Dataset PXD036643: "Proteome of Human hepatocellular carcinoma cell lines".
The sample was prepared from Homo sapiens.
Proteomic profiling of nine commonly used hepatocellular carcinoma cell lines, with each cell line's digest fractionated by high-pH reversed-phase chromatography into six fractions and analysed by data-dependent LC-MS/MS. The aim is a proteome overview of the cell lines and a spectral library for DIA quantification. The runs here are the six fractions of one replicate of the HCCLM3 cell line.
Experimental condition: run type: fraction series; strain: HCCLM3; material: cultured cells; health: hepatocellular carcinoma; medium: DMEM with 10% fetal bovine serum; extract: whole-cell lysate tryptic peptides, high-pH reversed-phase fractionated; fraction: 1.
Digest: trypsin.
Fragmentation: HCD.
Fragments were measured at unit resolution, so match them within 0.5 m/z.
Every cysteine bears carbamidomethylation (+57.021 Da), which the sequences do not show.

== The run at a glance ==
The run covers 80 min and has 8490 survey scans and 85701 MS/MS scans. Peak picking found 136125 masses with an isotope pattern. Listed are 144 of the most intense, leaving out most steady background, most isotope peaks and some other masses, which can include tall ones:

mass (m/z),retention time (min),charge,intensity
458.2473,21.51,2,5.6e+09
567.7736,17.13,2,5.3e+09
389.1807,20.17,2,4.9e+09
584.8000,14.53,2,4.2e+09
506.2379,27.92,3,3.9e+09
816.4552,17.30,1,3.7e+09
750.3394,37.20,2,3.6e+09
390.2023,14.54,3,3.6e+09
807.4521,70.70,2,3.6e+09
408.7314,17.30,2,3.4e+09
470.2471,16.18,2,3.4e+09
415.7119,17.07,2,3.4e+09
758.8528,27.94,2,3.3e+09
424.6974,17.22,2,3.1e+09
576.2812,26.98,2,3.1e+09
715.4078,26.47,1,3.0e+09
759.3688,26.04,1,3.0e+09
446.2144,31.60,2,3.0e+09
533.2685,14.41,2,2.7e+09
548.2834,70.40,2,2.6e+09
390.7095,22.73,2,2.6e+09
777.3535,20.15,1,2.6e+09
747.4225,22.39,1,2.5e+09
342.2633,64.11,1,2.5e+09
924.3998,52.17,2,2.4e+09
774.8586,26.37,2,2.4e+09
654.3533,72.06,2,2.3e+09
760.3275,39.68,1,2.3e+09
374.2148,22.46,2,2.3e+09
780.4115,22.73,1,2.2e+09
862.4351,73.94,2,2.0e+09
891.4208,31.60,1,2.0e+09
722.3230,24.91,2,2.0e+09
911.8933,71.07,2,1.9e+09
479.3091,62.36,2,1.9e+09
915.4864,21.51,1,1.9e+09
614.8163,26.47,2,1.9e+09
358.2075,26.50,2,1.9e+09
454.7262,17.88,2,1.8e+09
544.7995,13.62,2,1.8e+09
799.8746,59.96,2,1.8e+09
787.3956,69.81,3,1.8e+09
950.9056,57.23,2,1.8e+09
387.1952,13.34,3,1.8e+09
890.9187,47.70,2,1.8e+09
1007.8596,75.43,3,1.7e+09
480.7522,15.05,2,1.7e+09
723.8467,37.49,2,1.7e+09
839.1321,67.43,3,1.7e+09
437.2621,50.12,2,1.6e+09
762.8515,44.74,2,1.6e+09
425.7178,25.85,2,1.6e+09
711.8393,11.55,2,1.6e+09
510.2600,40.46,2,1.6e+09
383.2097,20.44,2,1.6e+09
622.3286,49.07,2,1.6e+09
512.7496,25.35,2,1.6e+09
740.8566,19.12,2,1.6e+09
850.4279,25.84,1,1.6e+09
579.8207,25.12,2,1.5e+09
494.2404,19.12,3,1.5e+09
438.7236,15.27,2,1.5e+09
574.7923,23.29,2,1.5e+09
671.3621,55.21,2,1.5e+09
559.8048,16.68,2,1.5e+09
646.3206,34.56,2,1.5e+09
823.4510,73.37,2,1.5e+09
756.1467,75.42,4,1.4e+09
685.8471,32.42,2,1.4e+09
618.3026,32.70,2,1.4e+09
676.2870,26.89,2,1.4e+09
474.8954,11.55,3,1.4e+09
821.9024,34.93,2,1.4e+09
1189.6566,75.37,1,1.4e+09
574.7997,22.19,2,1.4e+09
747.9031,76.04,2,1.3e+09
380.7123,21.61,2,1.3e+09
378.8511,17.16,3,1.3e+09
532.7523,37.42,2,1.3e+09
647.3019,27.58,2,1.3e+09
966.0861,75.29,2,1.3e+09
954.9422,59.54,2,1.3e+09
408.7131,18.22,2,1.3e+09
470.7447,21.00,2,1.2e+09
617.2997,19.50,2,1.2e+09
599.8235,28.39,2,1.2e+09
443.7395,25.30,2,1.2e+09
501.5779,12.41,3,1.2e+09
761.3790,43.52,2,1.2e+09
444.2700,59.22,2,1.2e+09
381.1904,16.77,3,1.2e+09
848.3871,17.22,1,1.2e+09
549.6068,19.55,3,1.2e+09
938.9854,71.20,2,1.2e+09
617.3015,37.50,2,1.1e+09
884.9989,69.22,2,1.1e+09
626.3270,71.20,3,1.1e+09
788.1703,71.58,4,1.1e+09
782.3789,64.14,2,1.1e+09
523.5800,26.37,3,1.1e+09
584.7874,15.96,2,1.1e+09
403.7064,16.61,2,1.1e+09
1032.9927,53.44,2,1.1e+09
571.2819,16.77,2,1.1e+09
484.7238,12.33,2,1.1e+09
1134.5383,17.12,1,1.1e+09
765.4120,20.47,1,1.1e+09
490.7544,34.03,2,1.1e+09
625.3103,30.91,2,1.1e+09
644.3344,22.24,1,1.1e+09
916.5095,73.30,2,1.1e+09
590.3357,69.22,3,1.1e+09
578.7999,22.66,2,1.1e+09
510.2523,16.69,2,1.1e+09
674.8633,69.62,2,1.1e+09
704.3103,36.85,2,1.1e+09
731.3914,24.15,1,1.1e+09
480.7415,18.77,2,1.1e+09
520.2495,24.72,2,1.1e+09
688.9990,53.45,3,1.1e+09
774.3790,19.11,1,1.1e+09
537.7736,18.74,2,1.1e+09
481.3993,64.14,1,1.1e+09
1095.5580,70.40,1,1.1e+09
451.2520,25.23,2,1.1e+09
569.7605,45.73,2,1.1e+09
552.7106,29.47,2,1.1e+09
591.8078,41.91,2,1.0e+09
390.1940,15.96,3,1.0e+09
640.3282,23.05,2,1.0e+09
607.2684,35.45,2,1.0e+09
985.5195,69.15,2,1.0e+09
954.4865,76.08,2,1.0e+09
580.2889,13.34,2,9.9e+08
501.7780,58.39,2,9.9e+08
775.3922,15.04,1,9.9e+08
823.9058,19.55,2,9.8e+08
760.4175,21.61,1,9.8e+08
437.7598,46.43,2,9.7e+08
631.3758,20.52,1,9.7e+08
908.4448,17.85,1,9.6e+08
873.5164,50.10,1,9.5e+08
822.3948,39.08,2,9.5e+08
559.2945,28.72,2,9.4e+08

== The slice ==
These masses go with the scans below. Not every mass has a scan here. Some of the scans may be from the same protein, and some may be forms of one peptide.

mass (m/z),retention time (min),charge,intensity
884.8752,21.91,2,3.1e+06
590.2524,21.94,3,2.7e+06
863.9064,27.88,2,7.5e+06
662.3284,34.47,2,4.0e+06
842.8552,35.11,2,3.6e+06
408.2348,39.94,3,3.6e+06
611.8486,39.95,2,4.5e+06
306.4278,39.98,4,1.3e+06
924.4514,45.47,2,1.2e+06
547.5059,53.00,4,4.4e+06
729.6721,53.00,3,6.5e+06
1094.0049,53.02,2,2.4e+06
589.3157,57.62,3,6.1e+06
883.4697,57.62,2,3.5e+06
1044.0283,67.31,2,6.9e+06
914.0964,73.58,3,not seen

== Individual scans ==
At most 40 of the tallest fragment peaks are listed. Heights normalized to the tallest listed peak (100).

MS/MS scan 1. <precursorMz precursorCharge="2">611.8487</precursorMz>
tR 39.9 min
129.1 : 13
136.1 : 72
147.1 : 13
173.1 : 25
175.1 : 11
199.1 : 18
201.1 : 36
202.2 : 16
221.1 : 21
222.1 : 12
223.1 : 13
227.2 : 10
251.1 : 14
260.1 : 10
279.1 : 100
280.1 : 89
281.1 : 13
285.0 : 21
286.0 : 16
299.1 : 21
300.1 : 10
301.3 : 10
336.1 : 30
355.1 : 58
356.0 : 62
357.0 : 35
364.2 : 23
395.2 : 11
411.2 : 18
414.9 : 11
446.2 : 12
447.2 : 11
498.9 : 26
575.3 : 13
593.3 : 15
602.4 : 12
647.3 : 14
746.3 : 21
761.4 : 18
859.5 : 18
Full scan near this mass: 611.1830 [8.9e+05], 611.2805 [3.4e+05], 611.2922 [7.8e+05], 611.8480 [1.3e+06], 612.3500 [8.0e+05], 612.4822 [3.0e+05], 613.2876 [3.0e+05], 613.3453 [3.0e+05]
Leading candidate: LLHLVHDFTK
Match confidence: confident, 99%
Source protein: Solute carrier family 12 member 2 (SLC12A2, P55011)
What each peak is: 129.1 y(1)-H2O; 147.1 y(1); 199.1 a(2); 227.2 b(2); 336.1 a(3); 364.2 b(3); 395.2 y(3); 414.9 b(7)^2; 498.9 y(8)^2; 647.3 y(5); 746.3 y(6); 859.5 y(7)

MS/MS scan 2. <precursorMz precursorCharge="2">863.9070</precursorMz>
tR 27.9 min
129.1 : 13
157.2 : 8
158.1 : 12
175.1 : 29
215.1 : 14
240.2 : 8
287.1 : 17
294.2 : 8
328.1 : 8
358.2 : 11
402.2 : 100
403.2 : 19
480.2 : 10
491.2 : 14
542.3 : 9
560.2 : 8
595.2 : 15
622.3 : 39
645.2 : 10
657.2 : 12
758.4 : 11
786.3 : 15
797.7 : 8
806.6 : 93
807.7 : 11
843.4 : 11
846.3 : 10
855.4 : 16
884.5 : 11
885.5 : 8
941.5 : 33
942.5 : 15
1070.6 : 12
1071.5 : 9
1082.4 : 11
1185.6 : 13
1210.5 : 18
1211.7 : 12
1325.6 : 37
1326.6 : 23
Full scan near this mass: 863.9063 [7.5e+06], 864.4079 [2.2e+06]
Leading candidate: DGGGVRDEGPAAAGDGLGR
Match confidence: confident, 99%
Source protein: Solute carrier family 12 member 2 (SLC12A2, P55011)
What each peak is: 157.2 y(1)-H2O; 158.1 y(1)-NH3; 175.1 y(1); 215.1 y(2)-NH3; 287.1 b(4); 328.1 y(3)-NH3; 358.2 a(5); 402.2 y(4); 403.2 y(4)+i; 542.3 b(6); 645.2 y(7); 657.2 b(7); 758.4 a(8); 786.3 b(8); 806.6 y(18)^2; 843.4 b(9); 884.5 y(10); 941.5 y(11); 942.5 y(11)+i; 1070.6 y(12); 1071.5 y(12)+i; 1082.4 b(12); 1185.6 y(13); 1210.5 b(14); 1211.7 b(14)+i; 1325.6 b(15); 1326.6 b(15)+i

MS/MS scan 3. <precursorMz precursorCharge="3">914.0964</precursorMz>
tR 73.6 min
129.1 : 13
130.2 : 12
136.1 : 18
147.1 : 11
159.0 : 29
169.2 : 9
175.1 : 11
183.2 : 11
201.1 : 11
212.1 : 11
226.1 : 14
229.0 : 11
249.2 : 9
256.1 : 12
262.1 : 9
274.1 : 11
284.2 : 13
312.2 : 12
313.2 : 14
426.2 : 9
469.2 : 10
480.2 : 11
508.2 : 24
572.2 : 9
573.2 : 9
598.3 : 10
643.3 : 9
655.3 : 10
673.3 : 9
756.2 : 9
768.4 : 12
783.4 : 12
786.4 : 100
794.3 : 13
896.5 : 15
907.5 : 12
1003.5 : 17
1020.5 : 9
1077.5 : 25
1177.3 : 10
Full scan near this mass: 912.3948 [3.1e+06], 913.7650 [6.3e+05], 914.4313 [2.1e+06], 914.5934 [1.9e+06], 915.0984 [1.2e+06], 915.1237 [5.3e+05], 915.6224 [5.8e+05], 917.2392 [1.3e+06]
Leading candidate: YLLQHAYNPVDWYPWGQEAFDK
Match confidence: probable, 90%
Source protein: Spermatogenesis-associated protein 20 (SPATA20, Q8TB22)
What each peak is: 129.1 y(1)-H2O; 136.1 immonium Y; 147.1 y(1); 159.0 immonium W; 249.2 a(2); 262.1 y(2); 480.2 y(4); 655.3 b(5); 794.3 y(7); 1003.5 b(8); 1077.5 y(9)

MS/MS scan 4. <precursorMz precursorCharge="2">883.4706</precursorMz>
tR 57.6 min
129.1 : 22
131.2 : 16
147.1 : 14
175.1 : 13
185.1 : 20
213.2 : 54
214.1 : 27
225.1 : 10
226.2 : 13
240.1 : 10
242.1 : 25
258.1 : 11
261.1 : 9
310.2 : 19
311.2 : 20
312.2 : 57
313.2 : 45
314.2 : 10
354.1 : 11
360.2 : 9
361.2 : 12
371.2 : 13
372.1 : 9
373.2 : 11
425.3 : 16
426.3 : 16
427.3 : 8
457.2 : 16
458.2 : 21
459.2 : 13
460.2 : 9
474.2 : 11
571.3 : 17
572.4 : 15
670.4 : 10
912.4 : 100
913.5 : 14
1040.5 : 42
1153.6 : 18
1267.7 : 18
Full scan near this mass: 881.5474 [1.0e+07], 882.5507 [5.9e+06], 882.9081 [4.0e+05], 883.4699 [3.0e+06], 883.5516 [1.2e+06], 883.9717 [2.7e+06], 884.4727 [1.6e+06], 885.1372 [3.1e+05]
Leading candidate: LQEQNIKPQFFAFR
Match confidence: confident, 99%
Source protein: TBC1 domain family member 13 (TBC1D13, Q9NVG8)
What each peak is: 175.1 y(1); 225.1 b(2)-NH3; 242.1 b(2); 354.1 b(3)-NH3; 371.2 b(3); 457.2 y(7)^2; 670.4 y(5)-NH3; 912.4 y(7); 913.5 y(7)+i; 1040.5 y(8); 1153.6 y(9); 1267.7 y(10)

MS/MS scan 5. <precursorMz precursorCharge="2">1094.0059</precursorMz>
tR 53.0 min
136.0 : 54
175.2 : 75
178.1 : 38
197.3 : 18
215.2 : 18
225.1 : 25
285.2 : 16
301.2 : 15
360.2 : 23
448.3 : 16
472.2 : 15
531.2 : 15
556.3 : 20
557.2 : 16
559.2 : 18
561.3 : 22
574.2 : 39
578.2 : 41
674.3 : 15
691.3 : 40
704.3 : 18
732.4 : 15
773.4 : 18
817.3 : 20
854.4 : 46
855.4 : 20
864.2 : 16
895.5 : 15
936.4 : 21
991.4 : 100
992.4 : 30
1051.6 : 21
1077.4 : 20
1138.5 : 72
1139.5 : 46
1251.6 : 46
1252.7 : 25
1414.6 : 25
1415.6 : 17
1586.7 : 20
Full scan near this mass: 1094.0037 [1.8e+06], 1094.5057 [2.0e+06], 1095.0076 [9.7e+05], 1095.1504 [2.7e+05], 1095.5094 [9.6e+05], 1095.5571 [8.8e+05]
Leading candidate: LTYSHGNYLFHYICQDR
Match confidence: confident, 99%
Source protein: Vesicle-associated membrane protein 7 (VAMP7, P51809)
What each peak is: 136.0 immonium Y; 175.2 y(1); 197.3 b(2)-H2O; 215.2 b(2); 360.2 b(3)-H2O; 448.3 b(4)-NH3; 574.2 a(5); 578.2 y(4); 674.3 y(5)-NH3; 691.3 y(5); 773.4 b(7); 854.4 y(6); 855.4 y(6)+i; 936.4 b(8); 991.4 y(7); 992.4 y(7)+i; 1138.5 y(8); 1139.5 y(8)+i; 1251.6 y(9); 1252.7 y(9)+i; 1414.6 y(10); 1415.6 y(10)+i

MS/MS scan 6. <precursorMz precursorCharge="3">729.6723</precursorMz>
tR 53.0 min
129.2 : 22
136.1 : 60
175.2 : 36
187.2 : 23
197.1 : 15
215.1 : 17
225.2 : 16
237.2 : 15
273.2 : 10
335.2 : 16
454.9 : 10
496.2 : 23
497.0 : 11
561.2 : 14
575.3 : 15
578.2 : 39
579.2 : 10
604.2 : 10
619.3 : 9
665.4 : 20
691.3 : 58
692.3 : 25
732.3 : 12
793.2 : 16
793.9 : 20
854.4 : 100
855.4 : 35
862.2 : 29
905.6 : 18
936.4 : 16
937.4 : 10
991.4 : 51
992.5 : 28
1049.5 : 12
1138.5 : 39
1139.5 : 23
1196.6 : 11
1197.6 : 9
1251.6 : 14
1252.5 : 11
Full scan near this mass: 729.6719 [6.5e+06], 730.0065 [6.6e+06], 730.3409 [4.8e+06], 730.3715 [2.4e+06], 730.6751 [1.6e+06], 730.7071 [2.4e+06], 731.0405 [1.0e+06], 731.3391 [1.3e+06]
Same neutral mass as scan 5, in a different charge state and at about the same time. Shared peaks include scan 5's b(8), y(1), y(4), y(5), y(6), y(7), y(8) and y(9).
Leading candidate: LTYSHGNYLFHYICQDR
Match confidence: confident, 99%
Source protein: Vesicle-associated membrane protein 7 (VAMP7, P51809)
What each peak is: 136.1 immonium Y; 175.2 y(1); 187.2 a(2); 197.1 b(2)-H2O; 215.1 b(2); 273.2 y(2)-NH3; 496.2 y(7)^2; 578.2 y(4); 579.2 y(4)+i; 604.2 y(14)^3; 691.3 y(5); 692.3 y(5)+i; 793.2 y(12)^2; 854.4 y(6); 855.4 y(6)+i; 862.2 y(13)^2; 905.6 y(14)^2; 936.4 b(8); 937.4 b(8)+i; 991.4 y(7); 992.5 y(7)+i; 1049.5 b(9); 1138.5 y(8); 1139.5 y(8)+i; 1196.6 b(10); 1197.6 b(10)+i; 1251.6 y(9); 1252.5 y(9)+i

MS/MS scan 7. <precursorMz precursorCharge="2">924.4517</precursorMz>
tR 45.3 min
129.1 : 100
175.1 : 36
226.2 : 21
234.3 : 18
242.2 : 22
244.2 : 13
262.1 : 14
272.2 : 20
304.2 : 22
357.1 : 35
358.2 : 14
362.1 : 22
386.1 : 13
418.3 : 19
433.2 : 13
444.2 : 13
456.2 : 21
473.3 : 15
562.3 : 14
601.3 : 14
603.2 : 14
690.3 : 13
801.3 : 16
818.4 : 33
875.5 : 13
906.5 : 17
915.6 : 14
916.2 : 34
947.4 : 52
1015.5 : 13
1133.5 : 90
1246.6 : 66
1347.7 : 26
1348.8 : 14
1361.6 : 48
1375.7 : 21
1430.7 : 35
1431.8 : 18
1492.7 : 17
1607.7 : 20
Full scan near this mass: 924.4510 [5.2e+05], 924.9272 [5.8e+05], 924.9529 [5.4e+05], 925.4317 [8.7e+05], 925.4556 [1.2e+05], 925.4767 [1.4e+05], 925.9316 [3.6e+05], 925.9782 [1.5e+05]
Leading candidate: NFRPQCLVMTGAPNSR
Match confidence: confident, 99%
Source protein: Solute carrier family 12 member 2 (SLC12A2, P55011)
What each peak is: 175.1 y(1); 234.3 a(2); 244.2 y(2)-H2O or b(2)-H2O; 262.1 b(2) or y(2); 418.3 b(3); 456.2 y(4)-NH3; 473.3 y(4); 601.3 y(6); 603.2 y(11)^2; 915.6 precursor-H2O^2; 1015.5 b(8); 1375.7 b(12); 1430.7 y(13); 1431.8 y(13)+i

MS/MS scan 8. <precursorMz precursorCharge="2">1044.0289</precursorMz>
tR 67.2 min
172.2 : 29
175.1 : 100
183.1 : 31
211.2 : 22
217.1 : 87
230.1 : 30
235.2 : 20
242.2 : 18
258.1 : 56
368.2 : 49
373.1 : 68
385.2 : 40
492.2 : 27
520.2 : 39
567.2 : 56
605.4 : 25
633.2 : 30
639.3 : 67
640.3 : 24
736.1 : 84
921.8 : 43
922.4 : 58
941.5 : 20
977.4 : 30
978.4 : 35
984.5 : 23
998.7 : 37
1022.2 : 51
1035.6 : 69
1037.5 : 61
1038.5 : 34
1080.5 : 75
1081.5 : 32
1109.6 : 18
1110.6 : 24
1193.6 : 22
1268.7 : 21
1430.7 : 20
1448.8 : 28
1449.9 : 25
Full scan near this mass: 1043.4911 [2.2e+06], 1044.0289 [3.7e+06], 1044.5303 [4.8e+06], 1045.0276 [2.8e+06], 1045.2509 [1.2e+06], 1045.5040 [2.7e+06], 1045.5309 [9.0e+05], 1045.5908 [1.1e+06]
Leading candidate: MIPCDFLIPVQTQHPIR with a sodium ion in place of a proton (+21.982 Da) (unlocalised)
Match confidence: possible, 40%
Could also be: anything else [possible, 60%]
Source protein: Glucose-6-phosphate isomerase (GPI, P06744), if the peptide is right
What each peak is: 175.1 y(1); 217.1 a(2); 385.2 y(3); 633.2 y(5)-NH3; 639.3 b(5); 640.3 b(5)+i; 922.4 y(15)^2; 978.4 y(8); 984.5 a(8); 1109.6 b(9); 1430.7 y(12)-H2O; 1448.8 y(12); 1449.9 y(12)+i

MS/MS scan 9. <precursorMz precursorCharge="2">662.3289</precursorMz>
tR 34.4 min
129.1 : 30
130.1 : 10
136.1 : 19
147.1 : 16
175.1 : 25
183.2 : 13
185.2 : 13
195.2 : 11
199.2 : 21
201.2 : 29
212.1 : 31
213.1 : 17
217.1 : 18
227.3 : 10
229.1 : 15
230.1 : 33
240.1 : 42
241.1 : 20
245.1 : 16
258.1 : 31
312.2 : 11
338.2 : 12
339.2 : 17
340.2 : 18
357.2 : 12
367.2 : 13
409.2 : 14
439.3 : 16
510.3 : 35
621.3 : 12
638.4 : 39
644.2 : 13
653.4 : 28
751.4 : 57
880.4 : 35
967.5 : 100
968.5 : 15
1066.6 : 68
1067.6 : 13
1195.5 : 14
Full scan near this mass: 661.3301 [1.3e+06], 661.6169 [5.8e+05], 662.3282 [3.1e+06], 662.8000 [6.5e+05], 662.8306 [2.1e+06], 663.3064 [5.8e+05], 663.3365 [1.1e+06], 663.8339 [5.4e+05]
Leading candidate: QEVSELQATYR
Match confidence: confident, 99%
Source protein: Activating signal cointegrator 1 (TRIP4, Q15650)
What each peak is: 136.1 immonium Y; 175.1 y(1); 230.1 a(2); 240.1 b(2)-H2O; 258.1 b(2); 338.2 y(2); 339.2 b(3)-H2O; 340.2 b(3)-NH3; 357.2 b(3); 367.2 y(6)-H2O^2; 439.3 y(3); 510.3 y(4); 621.3 y(5)-NH3; 638.4 y(5); 653.4 precursor-H2O^2; 751.4 y(6); 880.4 y(7); 967.5 y(8); 1066.6 y(9); 1067.6 y(9)+i; 1195.5 y(10)

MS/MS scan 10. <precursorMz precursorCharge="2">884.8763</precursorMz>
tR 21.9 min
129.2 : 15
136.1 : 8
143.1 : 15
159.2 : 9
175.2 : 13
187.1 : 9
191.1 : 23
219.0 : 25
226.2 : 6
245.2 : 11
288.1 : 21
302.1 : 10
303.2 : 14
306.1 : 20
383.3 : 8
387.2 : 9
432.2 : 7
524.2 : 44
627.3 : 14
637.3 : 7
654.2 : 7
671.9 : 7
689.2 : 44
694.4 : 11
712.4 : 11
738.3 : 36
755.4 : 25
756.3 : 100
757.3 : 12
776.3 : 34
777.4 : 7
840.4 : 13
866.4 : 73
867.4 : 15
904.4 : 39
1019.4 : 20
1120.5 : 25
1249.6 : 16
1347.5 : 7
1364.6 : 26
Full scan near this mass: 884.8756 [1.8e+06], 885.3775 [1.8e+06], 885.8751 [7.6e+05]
Leading candidate: SMSVDETDKSPCEAGR
Match confidence: confident, 99%
Source protein: Cordon-bleu protein-like 1 (COBLL1, Q53SF7)
What each peak is: 175.2 y(1); 191.1 a(2); 219.0 b(2); 288.1 b(3)-H2O; 303.2 y(3); 306.1 b(3); 387.2 b(4)-H2O; 432.2 y(4); 689.2 y(6); 776.3 y(7); 777.4 y(7)+i; 904.4 y(8); 1019.4 y(9); 1120.5 y(10); 1249.6 y(11); 1347.5 y(12)-NH3; 1364.6 y(12)

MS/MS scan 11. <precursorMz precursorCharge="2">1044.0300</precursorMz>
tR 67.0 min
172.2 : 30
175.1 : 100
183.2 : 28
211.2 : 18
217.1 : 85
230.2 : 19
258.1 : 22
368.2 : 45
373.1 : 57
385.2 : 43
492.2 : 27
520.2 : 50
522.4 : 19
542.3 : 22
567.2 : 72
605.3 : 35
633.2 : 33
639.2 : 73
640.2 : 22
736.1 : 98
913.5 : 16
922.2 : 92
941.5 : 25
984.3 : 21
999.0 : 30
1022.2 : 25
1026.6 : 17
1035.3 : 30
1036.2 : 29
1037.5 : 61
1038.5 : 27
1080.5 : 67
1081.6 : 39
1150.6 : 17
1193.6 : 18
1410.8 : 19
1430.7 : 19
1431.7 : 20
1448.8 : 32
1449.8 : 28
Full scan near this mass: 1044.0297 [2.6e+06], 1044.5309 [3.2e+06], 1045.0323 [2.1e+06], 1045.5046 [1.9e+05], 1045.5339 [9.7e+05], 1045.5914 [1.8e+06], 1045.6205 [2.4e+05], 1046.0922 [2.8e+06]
Leading candidate: MIPCDFLIPVQTQHPIR + a sodium ion in place of a proton (+21.982 Da) (site open)
Match confidence: possible, 40%
Could also be: anything else [possible, 60%]
Source protein: Glucose-6-phosphate isomerase (GPI, P06744), if the peptide is right
What each peak is: 175.1 y(1); 217.1 a(2); 385.2 y(3); 522.4 y(4); 639.2 b(5); 640.2 b(5)+i; 922.2 y(15)^2; 1035.3 precursor-H2O^2; 1430.7 y(12)-H2O; 1431.7 y(12)-NH3; 1448.8 y(12); 1449.8 y(12)+i

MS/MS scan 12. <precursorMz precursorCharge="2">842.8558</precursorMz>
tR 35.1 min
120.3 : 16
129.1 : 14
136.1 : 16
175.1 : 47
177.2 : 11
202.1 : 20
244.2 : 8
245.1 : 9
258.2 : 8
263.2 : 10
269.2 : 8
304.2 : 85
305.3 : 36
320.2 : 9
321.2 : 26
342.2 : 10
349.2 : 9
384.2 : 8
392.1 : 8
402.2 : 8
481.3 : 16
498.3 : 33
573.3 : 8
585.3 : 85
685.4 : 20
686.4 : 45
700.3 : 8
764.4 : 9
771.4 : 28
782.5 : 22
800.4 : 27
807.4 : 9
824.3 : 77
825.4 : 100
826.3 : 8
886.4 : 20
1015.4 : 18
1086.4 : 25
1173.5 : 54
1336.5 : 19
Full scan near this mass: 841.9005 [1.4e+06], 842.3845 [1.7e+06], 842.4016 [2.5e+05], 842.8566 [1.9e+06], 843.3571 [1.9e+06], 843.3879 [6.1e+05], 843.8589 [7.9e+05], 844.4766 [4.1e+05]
Leading candidate: SGGFYSAEDADSPPER
Match confidence: confident, 99%
Source protein: Spermatogenesis-associated protein 20 (SPATA20, Q8TB22)
What each peak is: 136.1 immonium Y; 175.1 y(1); 202.1 b(3); 304.2 y(2); 321.2 a(4); 349.2 b(4); 384.2 y(3)-NH3; 481.3 y(4)-NH3; 498.3 y(4); 585.3 y(5); 700.3 y(6); 771.4 y(7); 886.4 y(8); 1015.4 y(9); 1086.4 y(10); 1173.5 y(11); 1336.5 y(12)

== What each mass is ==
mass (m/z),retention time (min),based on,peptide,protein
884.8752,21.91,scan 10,SMSVDETDKSPCEAGR,COBLL1
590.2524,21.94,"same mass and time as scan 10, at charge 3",SMSVDETDKSPCEAGR,COBLL1
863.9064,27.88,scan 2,DGGGVRDEGPAAAGDGLGR,SLC12A2
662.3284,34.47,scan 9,QEVSELQATYR,TRIP4
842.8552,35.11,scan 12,SGGFYSAEDADSPPER,SPATA20
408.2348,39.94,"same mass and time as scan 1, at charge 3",LLHLVHDFTK,SLC12A2
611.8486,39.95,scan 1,LLHLVHDFTK,SLC12A2
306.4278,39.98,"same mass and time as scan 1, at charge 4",LLHLVHDFTK,SLC12A2
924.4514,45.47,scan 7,NFRPQCLVMTGAPNSR,SLC12A2
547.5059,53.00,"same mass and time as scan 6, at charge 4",LTYSHGNYLFHYICQDR,VAMP7
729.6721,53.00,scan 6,LTYSHGNYLFHYICQDR,VAMP7
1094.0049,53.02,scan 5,LTYSHGNYLFHYICQDR,VAMP7
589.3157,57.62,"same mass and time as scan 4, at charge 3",LQEQNIKPQFFAFR,TBC1D13
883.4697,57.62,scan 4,LQEQNIKPQFFAFR,TBC1D13
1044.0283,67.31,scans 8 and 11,MIPCDFLIPVQTQHPIR with a sodium ion in place of a proton (+21.982 Da) (unlocalised) (only a guess),"GPI, if the peptide is right"
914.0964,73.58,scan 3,YLLQHAYNPVDWYPWGQEAFDK,SPATA20

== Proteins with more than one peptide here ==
- Scans 1, 2 and 7: 3 peptides of Solute carrier family 12 member 2 (SLC12A2, P55011). These scans cover residues 52-70, 786-801 and 804-813 of its 1212 residues.
- Scans 3 and 12: 2 peptides of Spermatogenesis-associated protein 20 (SPATA20, Q8TB22). These scans cover residues 72-93 and 376-391 of its 786 residues.